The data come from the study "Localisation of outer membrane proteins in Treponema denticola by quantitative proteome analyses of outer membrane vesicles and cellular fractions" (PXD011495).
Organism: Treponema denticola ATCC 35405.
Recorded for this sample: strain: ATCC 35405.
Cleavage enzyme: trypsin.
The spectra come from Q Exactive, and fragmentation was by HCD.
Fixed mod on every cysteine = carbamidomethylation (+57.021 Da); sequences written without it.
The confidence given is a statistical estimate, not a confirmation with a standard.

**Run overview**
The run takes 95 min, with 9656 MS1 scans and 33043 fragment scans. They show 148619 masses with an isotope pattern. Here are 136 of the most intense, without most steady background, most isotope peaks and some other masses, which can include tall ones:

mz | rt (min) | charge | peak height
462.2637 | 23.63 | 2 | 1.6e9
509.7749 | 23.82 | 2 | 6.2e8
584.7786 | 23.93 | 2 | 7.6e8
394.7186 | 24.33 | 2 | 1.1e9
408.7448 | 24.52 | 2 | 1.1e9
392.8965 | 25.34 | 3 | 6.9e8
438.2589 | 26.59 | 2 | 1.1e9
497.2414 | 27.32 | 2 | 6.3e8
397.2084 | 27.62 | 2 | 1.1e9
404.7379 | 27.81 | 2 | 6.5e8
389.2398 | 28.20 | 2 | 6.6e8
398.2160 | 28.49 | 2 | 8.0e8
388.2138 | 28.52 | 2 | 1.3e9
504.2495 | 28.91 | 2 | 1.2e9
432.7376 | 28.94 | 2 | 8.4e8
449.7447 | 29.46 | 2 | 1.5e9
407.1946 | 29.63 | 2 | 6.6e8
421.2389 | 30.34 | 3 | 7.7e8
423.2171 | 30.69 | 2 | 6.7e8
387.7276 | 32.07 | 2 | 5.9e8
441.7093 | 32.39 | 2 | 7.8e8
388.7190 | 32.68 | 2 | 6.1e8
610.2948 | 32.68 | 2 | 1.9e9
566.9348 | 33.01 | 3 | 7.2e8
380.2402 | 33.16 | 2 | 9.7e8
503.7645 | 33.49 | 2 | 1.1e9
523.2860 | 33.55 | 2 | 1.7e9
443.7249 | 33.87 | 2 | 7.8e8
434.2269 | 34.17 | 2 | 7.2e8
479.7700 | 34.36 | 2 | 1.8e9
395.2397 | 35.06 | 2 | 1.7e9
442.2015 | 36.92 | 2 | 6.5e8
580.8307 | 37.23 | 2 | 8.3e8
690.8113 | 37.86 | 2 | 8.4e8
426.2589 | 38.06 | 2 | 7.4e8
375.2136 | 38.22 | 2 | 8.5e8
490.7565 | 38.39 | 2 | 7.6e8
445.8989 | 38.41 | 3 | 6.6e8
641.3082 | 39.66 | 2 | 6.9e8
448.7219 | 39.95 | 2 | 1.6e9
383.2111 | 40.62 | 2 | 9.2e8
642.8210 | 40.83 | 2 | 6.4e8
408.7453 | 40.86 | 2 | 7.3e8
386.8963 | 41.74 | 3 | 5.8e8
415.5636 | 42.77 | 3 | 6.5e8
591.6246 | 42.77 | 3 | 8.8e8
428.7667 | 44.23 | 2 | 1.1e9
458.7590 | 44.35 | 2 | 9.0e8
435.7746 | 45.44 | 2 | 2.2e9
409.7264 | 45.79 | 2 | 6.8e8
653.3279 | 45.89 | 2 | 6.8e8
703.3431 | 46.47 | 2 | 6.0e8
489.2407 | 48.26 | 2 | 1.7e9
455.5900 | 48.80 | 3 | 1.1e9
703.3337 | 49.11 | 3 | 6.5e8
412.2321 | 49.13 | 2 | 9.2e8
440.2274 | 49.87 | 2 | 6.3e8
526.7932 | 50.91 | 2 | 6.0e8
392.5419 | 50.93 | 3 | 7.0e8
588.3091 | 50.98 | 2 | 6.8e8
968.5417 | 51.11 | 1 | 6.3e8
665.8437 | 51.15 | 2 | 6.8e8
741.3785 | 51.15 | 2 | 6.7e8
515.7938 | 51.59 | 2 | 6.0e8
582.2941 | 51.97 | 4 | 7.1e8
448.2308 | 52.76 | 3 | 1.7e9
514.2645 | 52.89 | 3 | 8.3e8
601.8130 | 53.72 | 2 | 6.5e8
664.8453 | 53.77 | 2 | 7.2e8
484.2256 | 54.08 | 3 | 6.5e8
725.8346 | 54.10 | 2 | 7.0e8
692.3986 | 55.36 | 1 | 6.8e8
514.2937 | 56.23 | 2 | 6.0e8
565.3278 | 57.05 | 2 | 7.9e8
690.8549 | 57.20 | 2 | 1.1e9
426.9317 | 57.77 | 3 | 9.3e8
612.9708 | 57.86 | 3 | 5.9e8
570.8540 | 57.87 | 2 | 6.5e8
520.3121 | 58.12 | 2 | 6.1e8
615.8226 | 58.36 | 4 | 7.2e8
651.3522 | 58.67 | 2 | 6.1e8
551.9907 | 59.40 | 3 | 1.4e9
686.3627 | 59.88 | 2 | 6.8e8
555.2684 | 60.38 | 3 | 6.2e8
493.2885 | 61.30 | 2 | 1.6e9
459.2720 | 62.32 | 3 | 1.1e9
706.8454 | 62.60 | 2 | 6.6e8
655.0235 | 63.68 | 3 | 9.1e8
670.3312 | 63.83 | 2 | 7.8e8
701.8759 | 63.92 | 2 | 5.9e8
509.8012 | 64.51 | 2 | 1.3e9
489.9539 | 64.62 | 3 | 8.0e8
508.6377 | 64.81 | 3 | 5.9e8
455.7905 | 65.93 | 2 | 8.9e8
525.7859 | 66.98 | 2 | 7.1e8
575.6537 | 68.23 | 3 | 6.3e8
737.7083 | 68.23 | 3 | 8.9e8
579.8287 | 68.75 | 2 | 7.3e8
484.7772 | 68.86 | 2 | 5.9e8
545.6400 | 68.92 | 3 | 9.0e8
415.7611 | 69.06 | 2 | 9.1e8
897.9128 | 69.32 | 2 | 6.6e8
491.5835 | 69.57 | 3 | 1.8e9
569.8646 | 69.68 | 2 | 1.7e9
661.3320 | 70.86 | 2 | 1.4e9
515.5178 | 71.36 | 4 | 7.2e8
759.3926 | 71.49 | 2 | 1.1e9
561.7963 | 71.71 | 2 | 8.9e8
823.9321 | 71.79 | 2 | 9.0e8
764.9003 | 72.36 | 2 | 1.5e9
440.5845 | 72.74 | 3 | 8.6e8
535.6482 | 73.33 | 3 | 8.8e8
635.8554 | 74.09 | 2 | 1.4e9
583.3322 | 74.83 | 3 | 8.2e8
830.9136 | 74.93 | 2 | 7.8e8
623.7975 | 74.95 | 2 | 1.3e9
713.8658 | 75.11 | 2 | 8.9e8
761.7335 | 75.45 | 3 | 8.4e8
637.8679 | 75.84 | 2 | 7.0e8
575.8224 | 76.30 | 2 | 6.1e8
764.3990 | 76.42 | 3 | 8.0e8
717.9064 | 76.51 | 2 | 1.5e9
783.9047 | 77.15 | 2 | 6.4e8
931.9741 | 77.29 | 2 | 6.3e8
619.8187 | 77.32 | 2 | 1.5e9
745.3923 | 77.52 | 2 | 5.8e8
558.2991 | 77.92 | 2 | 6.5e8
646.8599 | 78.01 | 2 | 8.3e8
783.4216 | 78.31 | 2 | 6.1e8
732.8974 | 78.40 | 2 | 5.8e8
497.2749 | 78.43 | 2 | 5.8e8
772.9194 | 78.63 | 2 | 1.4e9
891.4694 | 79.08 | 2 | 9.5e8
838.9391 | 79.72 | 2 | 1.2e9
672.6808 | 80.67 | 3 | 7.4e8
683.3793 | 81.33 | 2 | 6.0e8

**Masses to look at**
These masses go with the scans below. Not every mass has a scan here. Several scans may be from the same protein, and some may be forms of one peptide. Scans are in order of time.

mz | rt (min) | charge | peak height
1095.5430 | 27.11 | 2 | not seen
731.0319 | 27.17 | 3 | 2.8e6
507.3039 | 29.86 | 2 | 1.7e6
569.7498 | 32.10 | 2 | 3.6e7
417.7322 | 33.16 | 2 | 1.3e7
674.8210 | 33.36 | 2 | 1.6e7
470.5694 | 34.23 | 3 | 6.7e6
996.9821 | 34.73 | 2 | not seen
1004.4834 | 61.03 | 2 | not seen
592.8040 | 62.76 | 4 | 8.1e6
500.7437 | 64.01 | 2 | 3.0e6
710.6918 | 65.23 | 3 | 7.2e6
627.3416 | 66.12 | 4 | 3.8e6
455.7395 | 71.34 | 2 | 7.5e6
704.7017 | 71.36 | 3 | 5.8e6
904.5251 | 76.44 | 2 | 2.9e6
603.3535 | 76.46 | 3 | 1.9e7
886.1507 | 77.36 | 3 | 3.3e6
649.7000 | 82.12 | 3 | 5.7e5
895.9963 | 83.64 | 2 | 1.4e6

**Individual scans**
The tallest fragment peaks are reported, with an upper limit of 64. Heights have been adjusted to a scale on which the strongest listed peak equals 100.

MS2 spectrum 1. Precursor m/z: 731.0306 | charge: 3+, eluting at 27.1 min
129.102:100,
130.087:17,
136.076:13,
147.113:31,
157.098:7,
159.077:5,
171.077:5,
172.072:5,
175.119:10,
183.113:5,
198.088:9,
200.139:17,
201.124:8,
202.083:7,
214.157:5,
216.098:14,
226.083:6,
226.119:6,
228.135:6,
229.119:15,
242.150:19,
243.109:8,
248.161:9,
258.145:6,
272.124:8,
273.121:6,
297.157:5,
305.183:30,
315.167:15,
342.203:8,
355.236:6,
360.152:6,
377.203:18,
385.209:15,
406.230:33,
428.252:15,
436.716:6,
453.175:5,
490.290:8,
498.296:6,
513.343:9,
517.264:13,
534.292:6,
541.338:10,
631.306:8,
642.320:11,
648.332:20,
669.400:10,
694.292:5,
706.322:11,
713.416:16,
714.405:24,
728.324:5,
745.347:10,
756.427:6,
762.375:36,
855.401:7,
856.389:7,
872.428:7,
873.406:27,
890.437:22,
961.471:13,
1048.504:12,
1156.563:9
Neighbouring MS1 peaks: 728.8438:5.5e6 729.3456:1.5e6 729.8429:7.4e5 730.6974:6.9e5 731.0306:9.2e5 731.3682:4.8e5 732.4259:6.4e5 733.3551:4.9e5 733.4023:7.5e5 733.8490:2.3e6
Best match: AKDLLQSGNTNSAQNNQTGTK picked at isotope +1 0.95
Peak annotations:
129.102	y1-18
130.087	y1-17
147.113	y1
159.077	SA internal
172.072	GN internal
183.113	b2-17
198.088	QS-18 internal
200.139	b2
201.124	DL-28 internal
202.083	NS internal
214.157	LQ-28 internal
216.098	QS internal
229.119	DL internal
242.150	LQ internal
243.109	QN internal
248.161	y2
273.121	QSG internal
297.157	b3-18
305.183	y3
315.167	b3
342.203	DLL internal
355.236	LLQ internal
360.152	SGNT internal
406.230	y4
428.252	b4
436.716	y8-18^2
513.343	a5
517.264	y5-17
534.292	y5
541.338	b5
631.306	y6-17
642.320	b13-17^2
648.332	y6
669.400	b6
745.347	y7-17
756.427	b7
762.375	y7
872.428	y8-18
873.406	y8-17
890.437	y8
961.471	y9
1048.504	y10

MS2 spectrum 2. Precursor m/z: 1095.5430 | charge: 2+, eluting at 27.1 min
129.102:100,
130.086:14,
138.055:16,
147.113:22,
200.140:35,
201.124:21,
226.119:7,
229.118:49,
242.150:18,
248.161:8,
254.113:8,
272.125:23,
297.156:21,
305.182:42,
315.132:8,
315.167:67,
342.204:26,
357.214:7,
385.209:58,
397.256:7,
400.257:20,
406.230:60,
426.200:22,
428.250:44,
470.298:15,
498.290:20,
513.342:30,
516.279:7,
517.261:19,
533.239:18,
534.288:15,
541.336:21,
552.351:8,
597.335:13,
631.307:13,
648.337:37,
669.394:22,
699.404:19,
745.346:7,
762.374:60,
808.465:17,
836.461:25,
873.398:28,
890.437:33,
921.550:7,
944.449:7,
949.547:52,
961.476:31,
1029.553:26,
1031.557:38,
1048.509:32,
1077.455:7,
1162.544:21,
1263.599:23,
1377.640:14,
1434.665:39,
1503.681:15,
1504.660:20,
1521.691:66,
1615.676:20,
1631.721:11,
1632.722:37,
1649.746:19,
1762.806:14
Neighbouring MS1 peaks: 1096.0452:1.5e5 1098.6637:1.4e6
Best match: AKDLLQSGNTNSAQNNQTGTK 0.99
Peak annotations:
129.102	y1-18
130.086	y1-17
147.113	y1
200.140	b2
201.124	DL-28 internal
229.118	DL internal
242.150	LQ internal
248.161	y2
297.156	b3-18
305.182	y3
315.167	b3
342.204	DLL internal
357.214	KDL internal
400.257	a4
406.230	y4
428.250	b4
470.298	KDLL internal
513.342	a5
516.279	y5-18
517.261	y5-17
534.288	y5
541.336	b5
631.307	y6-17
648.337	y6
669.394	b6
745.346	y7-17
762.374	y7
873.398	y8-17
890.437	y8
944.449	y9-17
961.476	y9
1048.509	y10
1162.544	y11
1263.599	y12
1377.640	y13
1434.665	y14
1503.681	y15-18
1504.660	y15-17
1521.691	y15
1631.721	y16-18
1632.722	y16-17
1649.746	y16

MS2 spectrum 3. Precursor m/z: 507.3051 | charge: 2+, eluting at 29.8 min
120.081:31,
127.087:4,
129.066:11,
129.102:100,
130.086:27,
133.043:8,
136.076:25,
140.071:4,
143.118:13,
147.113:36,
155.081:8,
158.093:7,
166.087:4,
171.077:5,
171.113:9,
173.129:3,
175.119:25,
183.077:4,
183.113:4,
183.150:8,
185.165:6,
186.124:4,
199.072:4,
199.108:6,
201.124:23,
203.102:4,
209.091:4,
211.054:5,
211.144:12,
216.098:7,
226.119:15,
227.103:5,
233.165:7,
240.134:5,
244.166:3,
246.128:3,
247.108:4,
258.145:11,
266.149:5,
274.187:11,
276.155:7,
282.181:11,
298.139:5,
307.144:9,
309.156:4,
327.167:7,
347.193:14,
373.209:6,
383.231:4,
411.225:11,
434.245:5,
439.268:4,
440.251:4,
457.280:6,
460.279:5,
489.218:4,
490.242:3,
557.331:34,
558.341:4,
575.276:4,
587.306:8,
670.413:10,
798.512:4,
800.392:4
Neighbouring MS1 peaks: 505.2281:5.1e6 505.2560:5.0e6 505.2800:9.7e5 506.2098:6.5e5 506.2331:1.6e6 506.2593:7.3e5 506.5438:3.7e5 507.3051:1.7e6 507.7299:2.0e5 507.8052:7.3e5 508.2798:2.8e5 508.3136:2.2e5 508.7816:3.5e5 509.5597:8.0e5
Best match: TNKLPLAEK 0.99
Peak annotations:
129.102	y1-18
130.086	y1-17
147.113	y1
199.072	b2-17
216.098	b2
258.145	y2-18
276.155	y2
282.181	PLA internal
327.167	b3-17
347.193	y3
411.225	PLAE internal
434.245	b8^2
439.268	b4-18
440.251	b4-17
457.280	b4
460.279	y4
557.331	y5
670.413	y6
798.512	y7

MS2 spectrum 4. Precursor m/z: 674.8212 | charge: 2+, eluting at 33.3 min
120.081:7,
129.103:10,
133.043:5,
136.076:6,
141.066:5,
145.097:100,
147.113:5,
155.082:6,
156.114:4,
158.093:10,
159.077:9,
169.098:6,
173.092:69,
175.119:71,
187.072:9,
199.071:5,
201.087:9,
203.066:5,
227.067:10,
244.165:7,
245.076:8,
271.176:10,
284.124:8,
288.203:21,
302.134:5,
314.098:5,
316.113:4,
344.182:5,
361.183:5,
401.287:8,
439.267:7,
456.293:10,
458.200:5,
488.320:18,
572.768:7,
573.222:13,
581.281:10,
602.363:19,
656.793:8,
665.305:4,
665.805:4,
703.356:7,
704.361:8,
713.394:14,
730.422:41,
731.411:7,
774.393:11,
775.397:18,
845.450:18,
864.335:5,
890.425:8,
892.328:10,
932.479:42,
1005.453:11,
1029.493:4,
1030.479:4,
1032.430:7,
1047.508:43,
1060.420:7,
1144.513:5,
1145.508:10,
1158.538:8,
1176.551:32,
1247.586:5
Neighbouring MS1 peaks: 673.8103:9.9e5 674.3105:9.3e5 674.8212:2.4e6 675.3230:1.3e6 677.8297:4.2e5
Best match: TAEDSDQNSIIR 0.99
Peak annotations:
145.097	a2
155.082	b2-18
158.093	y1-17
173.092	b2
175.119	y1
201.087	AE internal
203.066	DS internal
227.067	ED-18 internal
245.076	ED internal
271.176	y2-17
284.124	b3-18
288.203	y2
302.134	b3
316.113	AED internal
401.287	y3
488.320	y4
602.363	y5
713.394	y6-17
730.422	y6
845.450	y7
932.479	y8
1029.493	y9-18
1030.479	y9-17
1047.508	y9
1158.538	y10-18
1176.551	y10
1247.586	y11

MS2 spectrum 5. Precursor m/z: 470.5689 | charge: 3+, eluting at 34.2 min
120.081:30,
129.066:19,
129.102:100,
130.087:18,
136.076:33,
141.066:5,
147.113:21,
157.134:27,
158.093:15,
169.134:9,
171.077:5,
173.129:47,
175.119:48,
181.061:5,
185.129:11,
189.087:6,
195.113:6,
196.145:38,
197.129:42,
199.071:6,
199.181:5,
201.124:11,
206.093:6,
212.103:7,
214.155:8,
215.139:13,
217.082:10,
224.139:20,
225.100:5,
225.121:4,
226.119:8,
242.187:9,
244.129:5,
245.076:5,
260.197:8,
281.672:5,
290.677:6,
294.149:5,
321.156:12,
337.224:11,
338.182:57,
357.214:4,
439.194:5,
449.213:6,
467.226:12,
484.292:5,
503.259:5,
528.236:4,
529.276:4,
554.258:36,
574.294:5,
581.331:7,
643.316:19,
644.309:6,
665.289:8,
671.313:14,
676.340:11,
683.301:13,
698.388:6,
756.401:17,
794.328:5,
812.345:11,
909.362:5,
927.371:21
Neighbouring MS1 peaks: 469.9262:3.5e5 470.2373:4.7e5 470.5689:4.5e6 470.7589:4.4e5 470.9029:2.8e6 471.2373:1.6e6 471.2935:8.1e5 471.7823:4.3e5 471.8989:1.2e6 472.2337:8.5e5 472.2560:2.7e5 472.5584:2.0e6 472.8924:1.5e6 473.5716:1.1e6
Best match: QILKDEESEYR 0.99
Peak annotations:
136.076	imm. Y
158.093	y1-17
175.119	y1
214.155	a2
224.139	b2-18
225.121	b2-17
290.677	b5-18^2
321.156	y2-17
337.224	b3-18
338.182	y2
357.214	LKD internal
449.213	y3-18
467.226	y3
528.236	y8^2
554.258	y4
581.331	b5-17
665.289	y5-18
683.301	y5
794.328	y6-18
812.345	y6
909.362	y7-18
927.371	y7

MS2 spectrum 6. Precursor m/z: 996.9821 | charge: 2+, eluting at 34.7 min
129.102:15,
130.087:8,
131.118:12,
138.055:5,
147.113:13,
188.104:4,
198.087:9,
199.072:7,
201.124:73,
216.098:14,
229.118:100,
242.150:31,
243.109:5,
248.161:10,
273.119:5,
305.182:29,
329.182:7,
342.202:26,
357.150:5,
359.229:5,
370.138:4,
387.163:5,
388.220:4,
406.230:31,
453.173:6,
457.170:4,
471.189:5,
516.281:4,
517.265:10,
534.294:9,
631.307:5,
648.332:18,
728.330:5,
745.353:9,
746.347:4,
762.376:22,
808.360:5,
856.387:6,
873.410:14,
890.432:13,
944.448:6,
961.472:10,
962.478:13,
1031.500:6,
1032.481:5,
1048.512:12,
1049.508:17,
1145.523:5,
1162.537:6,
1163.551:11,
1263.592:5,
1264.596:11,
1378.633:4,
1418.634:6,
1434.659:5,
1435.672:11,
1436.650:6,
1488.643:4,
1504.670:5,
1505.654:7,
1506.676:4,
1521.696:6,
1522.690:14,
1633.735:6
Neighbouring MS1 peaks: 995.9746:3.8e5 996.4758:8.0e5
Best match: DLLQSGNTNSAQNNQTGTK picked at isotope +2 0.99
Peak annotations:
129.102	y1-18
130.087	y1-17
147.113	y1
188.104	QS-28 internal
198.087	QS-18 internal
201.124	a2
216.098	QS internal
229.118	b2
242.150	LQ internal
243.109	QN internal
248.161	y2
273.119	QSG internal
305.182	y3
329.182	LQS internal
342.202	b3
357.150	QNN internal
387.163	QSGN internal
388.220	y4-18
406.230	y4
516.281	y5-18
517.265	y5-17
534.294	y5
631.307	y6-17
648.332	y6
745.353	y7-17
762.376	y7
873.410	y8-17
890.432	y8
944.448	y9-17
961.472	y9
962.478	y9 M+1
1048.512	y10
1049.508	y10 M+1
1145.523	y11-17
1162.537	y11
1263.592	y12
1264.596	y12 M+1
1434.659	y14
1435.672	y14 M+1
1504.670	y15-17
1521.696	y15
1522.690	y15 M+1

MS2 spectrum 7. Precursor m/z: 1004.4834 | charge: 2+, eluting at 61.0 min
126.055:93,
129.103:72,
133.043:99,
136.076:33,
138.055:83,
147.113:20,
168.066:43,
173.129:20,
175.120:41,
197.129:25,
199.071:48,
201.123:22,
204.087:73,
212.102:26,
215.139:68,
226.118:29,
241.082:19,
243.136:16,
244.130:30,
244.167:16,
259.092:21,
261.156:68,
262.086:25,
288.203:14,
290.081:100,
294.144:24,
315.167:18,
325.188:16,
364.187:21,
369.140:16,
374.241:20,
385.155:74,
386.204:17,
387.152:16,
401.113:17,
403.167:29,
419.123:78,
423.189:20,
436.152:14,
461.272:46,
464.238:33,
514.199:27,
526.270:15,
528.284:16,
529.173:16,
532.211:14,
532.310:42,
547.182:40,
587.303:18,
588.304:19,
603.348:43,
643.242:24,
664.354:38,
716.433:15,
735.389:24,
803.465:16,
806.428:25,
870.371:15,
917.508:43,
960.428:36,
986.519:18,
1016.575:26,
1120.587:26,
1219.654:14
Best match: no peptide assigned

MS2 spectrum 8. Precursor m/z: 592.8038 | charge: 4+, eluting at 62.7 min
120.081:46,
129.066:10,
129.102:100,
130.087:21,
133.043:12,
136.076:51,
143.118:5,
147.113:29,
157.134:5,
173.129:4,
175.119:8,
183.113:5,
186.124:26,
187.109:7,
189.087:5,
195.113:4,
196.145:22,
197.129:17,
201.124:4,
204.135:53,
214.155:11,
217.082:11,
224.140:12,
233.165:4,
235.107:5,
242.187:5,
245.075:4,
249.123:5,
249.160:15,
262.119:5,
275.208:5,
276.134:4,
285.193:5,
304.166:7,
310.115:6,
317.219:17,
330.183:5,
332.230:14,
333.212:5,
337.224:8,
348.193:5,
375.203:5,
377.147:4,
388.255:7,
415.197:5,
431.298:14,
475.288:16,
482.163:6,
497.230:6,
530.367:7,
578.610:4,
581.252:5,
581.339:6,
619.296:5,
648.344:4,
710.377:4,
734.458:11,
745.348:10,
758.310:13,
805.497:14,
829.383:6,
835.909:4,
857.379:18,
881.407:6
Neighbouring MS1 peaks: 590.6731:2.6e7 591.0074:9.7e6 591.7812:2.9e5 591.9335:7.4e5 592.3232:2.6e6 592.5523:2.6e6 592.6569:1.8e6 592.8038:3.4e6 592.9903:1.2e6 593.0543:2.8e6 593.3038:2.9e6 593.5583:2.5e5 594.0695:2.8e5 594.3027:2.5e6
Best match: QILKDEESEYRDLCISAIGK picked at isotope +1 0.90
Peak annotations:
129.102	y1-18
130.087	y1-17
133.043	imm. C(cam)
136.076	imm. Y
147.113	y1
186.124	y2-18
187.109	y2-17
204.135	y2
214.155	a2
224.140	b2-18
233.165	b4-18^2
317.219	y3
337.224	b3-18
388.255	y4
475.288	y5
648.344	y11^2
710.377	b6-17
745.348	b12-17^2
881.407	b14-18^2

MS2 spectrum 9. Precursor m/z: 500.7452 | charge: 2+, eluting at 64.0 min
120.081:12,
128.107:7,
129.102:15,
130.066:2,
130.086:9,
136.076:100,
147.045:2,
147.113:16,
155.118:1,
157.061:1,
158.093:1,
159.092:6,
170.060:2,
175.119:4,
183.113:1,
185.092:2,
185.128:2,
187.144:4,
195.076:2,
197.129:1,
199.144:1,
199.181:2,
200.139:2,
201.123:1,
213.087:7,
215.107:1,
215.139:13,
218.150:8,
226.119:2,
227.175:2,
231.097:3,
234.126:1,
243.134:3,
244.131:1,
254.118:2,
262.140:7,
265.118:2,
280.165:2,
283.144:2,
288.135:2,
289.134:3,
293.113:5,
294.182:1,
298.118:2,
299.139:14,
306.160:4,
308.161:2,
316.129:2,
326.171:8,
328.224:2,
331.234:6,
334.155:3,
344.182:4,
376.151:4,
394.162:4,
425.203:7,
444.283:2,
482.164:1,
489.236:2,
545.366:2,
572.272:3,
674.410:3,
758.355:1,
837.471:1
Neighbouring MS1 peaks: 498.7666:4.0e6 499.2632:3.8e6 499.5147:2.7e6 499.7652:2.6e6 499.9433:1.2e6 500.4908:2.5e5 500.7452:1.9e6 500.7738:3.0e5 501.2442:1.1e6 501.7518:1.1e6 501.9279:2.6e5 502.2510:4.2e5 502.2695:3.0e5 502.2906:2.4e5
Best match: IEWFYDK 0.99
Peak annotations:
120.081	imm. F
129.102	y1-18
130.086	y1-17
136.076	imm. Y
147.113	y1
159.092	imm. W
215.139	a2
243.134	b2
244.131	y2-18
262.140	y2
288.135	EW-28 internal
298.118	EW-18 internal
306.160	WF-28 internal
316.129	EW internal
334.155	WF internal
425.203	y3
572.272	y4
758.355	y5

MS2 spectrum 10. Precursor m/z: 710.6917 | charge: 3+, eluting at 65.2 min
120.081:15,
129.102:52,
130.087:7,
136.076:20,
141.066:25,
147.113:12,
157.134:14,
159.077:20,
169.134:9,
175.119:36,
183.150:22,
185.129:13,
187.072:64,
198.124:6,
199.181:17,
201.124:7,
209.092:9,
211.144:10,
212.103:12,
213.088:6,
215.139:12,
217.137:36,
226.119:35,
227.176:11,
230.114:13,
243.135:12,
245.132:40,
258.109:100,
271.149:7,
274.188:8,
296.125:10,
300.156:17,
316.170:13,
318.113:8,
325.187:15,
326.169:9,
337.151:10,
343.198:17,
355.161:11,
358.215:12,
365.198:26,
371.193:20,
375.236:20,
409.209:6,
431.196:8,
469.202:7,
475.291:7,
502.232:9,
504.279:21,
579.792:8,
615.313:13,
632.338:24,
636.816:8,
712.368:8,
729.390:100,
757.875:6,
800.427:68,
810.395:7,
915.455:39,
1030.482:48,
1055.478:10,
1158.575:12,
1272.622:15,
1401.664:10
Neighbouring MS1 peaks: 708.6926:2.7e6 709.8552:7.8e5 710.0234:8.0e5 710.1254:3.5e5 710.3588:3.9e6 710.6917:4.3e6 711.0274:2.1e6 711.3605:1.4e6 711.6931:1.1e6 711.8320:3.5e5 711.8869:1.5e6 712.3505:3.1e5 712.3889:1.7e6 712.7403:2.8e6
Best match: ADALMLLENKDDAPQETVR picked at isotope +1 0.99
Peak annotations:
157.134	AL-28 internal
159.077	a2
175.119	y1
185.129	AL internal
187.072	b2
198.124	PQ-28 internal
199.181	LL-28 internal
201.124	TV internal
215.139	LE-28 internal
217.137	LM-28 internal
226.119	PQ internal
227.176	LL internal
230.114	a3
243.135	LE internal
245.132	LM internal
258.109	b3
274.188	y2
300.156	DAL internal
316.170	ALM internal
337.151	PQE-18 internal
343.198	a4
355.161	PQE internal
358.215	LML internal
365.198	y6^2
371.193	b4
375.236	y3
431.196	DALM internal
502.232	b5
504.279	y4
579.792	y10^2
615.313	b6
632.338	y5
636.816	y11^2
712.368	y6-17
729.390	y6
757.875	y13^2
800.427	y7
915.455	y8
1030.482	y9
1158.575	y10
1272.622	y11
1401.664	y12

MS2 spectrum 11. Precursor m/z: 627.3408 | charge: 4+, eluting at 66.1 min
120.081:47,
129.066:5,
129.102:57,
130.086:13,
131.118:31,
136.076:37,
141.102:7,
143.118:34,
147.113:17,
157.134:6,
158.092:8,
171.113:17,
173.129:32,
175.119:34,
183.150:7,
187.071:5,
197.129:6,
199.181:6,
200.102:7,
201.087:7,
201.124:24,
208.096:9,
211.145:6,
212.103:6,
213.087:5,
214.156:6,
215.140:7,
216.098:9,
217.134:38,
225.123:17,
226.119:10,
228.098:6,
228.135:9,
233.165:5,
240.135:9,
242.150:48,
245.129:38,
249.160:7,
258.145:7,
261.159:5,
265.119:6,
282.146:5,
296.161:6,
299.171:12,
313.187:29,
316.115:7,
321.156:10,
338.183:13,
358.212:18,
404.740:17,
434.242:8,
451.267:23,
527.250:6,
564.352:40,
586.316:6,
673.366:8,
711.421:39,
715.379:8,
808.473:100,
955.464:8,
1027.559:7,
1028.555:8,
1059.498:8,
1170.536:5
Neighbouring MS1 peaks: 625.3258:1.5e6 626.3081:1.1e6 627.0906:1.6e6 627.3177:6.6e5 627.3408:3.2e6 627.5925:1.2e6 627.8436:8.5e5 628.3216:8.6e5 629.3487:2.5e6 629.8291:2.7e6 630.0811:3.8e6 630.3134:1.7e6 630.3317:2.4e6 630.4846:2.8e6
Best match: LQAVQSAKEEKAEDAVPFILYR picked at isotope +1 0.90
Peak annotations:
120.081	imm. F
136.076	imm. Y
143.118	AV-28 internal
158.092	y1-17
171.113	AV internal
175.119	y1
187.071	DA internal
197.129	VP internal
200.102	QA internal
201.087	AE internal
214.156	a2
216.098	QS internal
217.134	PF-28 internal
225.123	b2-17
228.135	VQ internal
233.165	FI-28 internal
240.135	KE-18 internal
242.150	b2
245.129	PF internal
258.145	KE internal
261.159	FI internal
296.161	b3-17
299.171	QAV internal
313.187	b3
316.115	AED internal
321.156	y2-17
338.183	y2
358.212	PFI internal
404.740	y6^2
434.242	y3-17
451.267	y3
564.352	y4
711.421	y5
808.473	y6

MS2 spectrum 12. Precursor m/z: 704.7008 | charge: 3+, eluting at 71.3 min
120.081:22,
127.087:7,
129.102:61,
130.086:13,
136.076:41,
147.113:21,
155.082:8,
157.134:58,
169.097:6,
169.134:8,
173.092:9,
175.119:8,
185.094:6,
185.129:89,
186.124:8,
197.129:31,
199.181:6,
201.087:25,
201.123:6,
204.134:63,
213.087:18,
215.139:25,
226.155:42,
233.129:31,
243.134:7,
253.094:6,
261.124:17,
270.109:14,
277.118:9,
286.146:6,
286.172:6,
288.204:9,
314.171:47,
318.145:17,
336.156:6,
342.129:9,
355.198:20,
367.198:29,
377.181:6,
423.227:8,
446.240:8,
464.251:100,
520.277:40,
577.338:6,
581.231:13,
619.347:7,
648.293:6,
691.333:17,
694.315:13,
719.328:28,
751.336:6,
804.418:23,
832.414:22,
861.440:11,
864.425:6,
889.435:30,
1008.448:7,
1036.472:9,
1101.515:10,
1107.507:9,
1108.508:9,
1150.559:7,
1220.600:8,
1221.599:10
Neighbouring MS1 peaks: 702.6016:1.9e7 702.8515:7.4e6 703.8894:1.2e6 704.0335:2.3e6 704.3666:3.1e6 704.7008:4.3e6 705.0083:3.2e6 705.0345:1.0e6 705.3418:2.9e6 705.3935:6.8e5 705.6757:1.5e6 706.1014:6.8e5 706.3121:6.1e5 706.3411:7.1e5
Best match: not identified

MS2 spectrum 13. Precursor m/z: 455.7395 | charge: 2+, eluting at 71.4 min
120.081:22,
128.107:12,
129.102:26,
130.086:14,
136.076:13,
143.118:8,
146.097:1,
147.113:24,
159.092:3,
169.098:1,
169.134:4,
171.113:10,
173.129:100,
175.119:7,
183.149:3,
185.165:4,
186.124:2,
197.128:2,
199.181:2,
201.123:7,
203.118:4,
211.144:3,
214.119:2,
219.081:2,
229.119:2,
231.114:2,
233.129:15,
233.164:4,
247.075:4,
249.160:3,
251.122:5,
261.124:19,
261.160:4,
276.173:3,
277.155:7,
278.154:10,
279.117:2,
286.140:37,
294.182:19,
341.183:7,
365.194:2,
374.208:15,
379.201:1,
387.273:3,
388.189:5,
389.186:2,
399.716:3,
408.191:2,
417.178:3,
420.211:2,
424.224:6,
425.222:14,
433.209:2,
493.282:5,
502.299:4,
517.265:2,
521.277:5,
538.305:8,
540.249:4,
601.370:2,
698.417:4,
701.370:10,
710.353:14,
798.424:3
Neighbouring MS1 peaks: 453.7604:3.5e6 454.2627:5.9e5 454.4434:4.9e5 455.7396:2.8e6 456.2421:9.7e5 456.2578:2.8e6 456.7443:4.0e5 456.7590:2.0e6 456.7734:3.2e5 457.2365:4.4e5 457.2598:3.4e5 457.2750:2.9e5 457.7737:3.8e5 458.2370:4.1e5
Best match: SIGLDMFK 0.98
Peak annotations:
120.081	imm. F
129.102	y1-18
130.086	y1-17
143.118	IG-28 internal
147.113	y1
171.113	IG internal
173.129	a2
201.123	b2
219.081	DM-28 internal
229.119	LD internal
247.075	DM internal
251.122	MF-28 internal
276.173	y2-18
277.155	y2-17
279.117	MF internal
286.140	GLD internal
294.182	y2
408.191	y3-17
417.178	GLDM internal
425.222	y3
540.249	y4
710.353	y6
Likely interfering peptide: IPYLFMK (2+), giving b2 211.144, y2 278.154, b3 374.208, y4 538.305, y5 701.370, y6 798.424

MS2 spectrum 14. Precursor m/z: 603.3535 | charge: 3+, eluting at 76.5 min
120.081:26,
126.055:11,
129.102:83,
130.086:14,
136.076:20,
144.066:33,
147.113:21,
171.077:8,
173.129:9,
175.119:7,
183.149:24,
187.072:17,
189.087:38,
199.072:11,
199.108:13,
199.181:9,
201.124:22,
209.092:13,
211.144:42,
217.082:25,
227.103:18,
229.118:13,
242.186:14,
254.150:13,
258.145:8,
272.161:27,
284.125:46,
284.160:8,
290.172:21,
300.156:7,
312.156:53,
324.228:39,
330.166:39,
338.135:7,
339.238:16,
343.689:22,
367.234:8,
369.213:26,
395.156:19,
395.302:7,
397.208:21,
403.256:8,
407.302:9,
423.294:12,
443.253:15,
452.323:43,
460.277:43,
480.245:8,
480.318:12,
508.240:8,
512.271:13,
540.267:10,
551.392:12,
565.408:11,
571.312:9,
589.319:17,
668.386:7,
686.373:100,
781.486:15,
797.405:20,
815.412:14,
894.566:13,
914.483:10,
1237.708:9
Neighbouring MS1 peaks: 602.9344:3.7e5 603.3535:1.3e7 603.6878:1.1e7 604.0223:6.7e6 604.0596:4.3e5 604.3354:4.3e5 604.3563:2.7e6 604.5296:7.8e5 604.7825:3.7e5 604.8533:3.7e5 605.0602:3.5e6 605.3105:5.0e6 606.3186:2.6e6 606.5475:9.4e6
Best match: DTIIKPLLVEPEGLE[Methyl]K 0.90
Peak annotations:
129.102	y1-18
130.086	y1-17
147.113	y1
183.149	PL-28 internal
187.072	EG internal
189.087	a2
199.072	b2-18
199.108	EP-28 internal
201.124	VE-28 internal
209.092	EP-18 internal
211.144	PL internal
217.082	b2
227.103	EP internal
229.118	VE internal
242.186	IK internal
272.161	y2-18
284.125	PEG internal
290.172	y2
300.156	EGL internal
312.156	b3-18
324.228	PLL internal
330.166	b3
339.238	IKP internal
343.689	y6^2
397.208	PEGL internal
403.256	y3
423.294	PLLV internal
443.253	b4
452.323	IIKP internal
460.277	y4
540.267	PEGLE[Methyl] internal
571.312	y5-18
589.319	y5
686.373	y6
781.486	b7
797.405	y7-18
815.412	y7
894.566	b8
914.483	y8
1237.708	y11

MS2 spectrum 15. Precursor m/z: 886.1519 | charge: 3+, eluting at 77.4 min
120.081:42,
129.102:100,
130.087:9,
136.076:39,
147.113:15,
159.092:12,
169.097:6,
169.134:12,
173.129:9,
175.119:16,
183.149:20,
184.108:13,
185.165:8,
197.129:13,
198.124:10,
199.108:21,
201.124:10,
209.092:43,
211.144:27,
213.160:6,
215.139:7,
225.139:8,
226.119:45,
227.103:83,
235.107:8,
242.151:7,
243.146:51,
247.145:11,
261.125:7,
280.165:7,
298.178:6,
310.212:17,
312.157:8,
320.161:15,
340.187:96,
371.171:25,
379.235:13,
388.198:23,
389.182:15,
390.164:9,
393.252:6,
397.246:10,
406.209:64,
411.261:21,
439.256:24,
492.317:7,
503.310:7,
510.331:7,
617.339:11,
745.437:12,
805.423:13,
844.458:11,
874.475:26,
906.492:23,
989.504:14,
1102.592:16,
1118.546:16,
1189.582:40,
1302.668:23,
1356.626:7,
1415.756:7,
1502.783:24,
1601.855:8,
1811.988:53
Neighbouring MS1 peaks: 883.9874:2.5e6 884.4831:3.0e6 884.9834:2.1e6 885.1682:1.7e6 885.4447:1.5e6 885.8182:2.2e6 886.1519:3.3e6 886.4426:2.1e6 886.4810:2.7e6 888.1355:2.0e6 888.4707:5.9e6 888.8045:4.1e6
Best match: NKYPELVPLVSLIAEDEKNGALSR picked at isotope +1 0.99
Peak annotations:
136.076	imm. Y
175.119	y1
226.119	b2-17
242.151	GAL internal
243.146	b2
310.212	LVP internal
340.187	PEL internal
388.198	b3-18
389.182	b3-17
390.164	YPE internal
397.246	PLVS internal
406.209	b3
439.256	PELV internal
510.331	PLVSL internal
617.339	y6
745.437	y7
844.458	b7
874.475	y8
906.492	y17^2
989.504	y9
1118.546	y10
1189.582	y11
1302.668	y12
1415.756	y13
1502.783	y14
1601.855	y15
1811.988	y17

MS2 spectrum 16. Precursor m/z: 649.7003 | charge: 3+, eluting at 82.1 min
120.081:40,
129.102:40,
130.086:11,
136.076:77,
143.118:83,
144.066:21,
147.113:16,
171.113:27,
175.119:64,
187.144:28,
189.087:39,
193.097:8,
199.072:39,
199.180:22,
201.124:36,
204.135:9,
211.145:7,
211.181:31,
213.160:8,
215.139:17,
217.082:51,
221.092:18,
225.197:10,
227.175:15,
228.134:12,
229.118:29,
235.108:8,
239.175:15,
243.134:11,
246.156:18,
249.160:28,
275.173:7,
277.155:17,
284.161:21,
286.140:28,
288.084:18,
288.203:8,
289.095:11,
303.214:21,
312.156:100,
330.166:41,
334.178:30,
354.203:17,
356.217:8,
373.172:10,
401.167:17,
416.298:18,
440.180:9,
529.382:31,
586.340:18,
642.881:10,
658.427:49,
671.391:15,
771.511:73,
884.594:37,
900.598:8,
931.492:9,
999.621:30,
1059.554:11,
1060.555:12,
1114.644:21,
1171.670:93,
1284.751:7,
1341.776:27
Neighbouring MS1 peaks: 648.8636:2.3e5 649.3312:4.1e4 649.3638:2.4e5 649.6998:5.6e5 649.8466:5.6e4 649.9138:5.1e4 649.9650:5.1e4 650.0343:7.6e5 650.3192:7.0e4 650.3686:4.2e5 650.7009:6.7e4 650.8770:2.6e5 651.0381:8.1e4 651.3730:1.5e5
Best match: DTILYGIGDDILELIKR 0.99
Peak annotations:
136.076	imm. Y
143.118	GI-28 internal
171.113	GI internal
175.119	y1
187.144	TI-28 internal
189.087	a2
193.097	YG-28 internal
199.072	b2-18
199.180	IL-28 internal
201.124	DI-28 internal
215.139	TI internal
217.082	b2
221.092	YG internal
227.175	IL internal
228.134	GIG internal
229.118	DI internal
243.134	LE internal
249.160	LY-28 internal
277.155	LY internal
286.140	IGD internal
288.084	GDD internal
303.214	y2
312.156	b3-18
330.166	b3
334.178	LYG internal
356.217	ILE internal
401.167	IGDD internal
416.298	y3
529.382	y4
586.340	y10^2
642.881	y11^2
658.427	y5
671.391	y12^2
771.511	y6
884.594	y7
999.621	y8
1114.644	y9
1171.670	y10
1284.751	y11
1341.776	y12

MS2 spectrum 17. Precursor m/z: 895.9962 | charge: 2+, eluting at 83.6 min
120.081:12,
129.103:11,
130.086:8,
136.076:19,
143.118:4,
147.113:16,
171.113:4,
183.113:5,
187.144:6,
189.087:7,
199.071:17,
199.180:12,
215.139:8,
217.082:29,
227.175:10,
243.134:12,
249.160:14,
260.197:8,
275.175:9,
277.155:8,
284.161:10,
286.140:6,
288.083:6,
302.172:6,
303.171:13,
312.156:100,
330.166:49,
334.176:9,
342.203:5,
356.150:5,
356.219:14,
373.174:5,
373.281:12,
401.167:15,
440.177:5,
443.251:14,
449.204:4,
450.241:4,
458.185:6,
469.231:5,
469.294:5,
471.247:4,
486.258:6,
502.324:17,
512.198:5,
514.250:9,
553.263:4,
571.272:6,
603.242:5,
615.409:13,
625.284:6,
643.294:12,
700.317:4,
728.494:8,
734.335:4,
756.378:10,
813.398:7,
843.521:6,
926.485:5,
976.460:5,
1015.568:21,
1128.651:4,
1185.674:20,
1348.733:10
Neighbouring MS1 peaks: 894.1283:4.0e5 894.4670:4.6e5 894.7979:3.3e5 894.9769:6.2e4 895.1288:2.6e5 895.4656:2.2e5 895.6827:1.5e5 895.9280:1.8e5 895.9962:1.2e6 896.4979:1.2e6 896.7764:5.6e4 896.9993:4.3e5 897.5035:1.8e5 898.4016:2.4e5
Against scan 16, the neutral mass is about 156.10 Da lighter. Shared peaks include that scan's b2 and b3. Shifted by that mass: scan 16's y2 to 147.113 (y1 here), y3 to 260.197 (y2 here), y4 to 373.281 (y3 here), y5 to 502.324 (y4 here), y6 to 615.409 (y5 here).
Best match: DTILYGIGDDILELIK 0.99
Peak annotations:
129.103	y1-18
130.086	y1-17
136.076	imm. Y
143.118	GI-28 internal
147.113	y1
171.113	GI internal
187.144	TI-28 internal
189.087	a2
199.071	b2-18
199.180	IL-28 internal
215.139	TI internal
217.082	b2
227.175	IL internal
243.134	LE internal
249.160	LY-28 internal
260.197	y2
277.155	LY internal
286.140	IGD internal
288.083	GDD internal
302.172	a3
312.156	b3-18
330.166	b3
334.176	LYG internal
342.203	DIL internal
356.219	ILE internal
373.281	y3
401.167	IGDD internal
443.251	b4
471.247	DILE internal
502.324	y4
615.409	y5
728.494	y6
843.521	y7
1015.568	y9
1128.651	y10
1185.674	y11
1348.733	y12

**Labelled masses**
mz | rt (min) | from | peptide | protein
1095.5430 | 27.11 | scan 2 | AKDLLQSGNTNSAQNNQTGTK | PBS lyase HEAT-like repeat domain protein (Q73QK6)
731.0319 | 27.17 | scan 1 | AKDLLQSGNTNSAQNNQTGTK picked at isotope +1 | PBS lyase HEAT-like repeat domain protein (Q73QK6)
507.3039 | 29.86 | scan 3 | TNKLPLAEK | Type II toxin-antitoxin system RelE/ParE family toxin (Q73LS2)
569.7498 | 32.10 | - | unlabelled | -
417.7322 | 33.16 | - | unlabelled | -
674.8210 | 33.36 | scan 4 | TAEDSDQNSIIR | PBS lyase HEAT-like repeat domain protein (Q73QK6)
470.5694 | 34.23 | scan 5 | QILKDEESEYR | PBS lyase HEAT-like repeat domain protein (Q73QK6)
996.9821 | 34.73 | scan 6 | DLLQSGNTNSAQNNQTGTK picked at isotope +2 | PBS lyase HEAT-like repeat domain protein (Q73QK6)
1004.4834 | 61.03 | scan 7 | unlabelled | -
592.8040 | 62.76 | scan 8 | QILKDEESEYRDLCISAIGK picked at isotope +1 | PBS lyase HEAT-like repeat domain protein (Q73QK6)
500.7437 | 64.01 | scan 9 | IEWFYDK | Type II toxin-antitoxin system RelE/ParE family toxin (Q73LS2)
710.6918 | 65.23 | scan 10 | ADALMLLENKDDAPQETVR picked at isotope +1 | PBS lyase HEAT-like repeat domain protein (Q73QK6)
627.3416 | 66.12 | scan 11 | LQAVQSAKEEKAEDAVPFILYR picked at isotope +1 | PBS lyase HEAT-like repeat domain protein (Q73QK6)
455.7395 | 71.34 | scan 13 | SIGLDMFK | PBS lyase HEAT-like repeat domain protein (Q73QK6)
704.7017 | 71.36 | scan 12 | unlabelled | -
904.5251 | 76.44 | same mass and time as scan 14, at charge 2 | DTIIKPLLVEPEGLE[Methyl]K | -
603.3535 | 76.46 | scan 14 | DTIIKPLLVEPEGLE[Methyl]K | -
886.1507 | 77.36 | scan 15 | NKYPELVPLVSLIAEDEKNGALSR picked at isotope +1 | PBS lyase HEAT-like repeat domain protein (Q73QK6)
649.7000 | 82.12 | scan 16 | DTILYGIGDDILELIKR | PBS lyase HEAT-like repeat domain protein (Q73QK6)
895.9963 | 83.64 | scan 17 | DTILYGIGDDILELIK | PBS lyase HEAT-like repeat domain protein (Q73QK6)

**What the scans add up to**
- Scans 1, 2, 4, 5, 6, 8, 10, 11, 13, 15, 16 and 17: 11 peptides of PBS lyase HEAT-like repeat domain protein (TDE_0437, Q73QK6). These scans cover residues 62-78, 121-139, 159-178, 229-240, 303-324, 435-442, 444-467 and 469-489 of its 489 residues.
- Scans 3 and 9: 2 peptides of Type II toxin-antitoxin system RelE/ParE family toxin (TDE_1790, Q73LS2). These scans cover residues 21-27 and 104-112 of its 128 residues.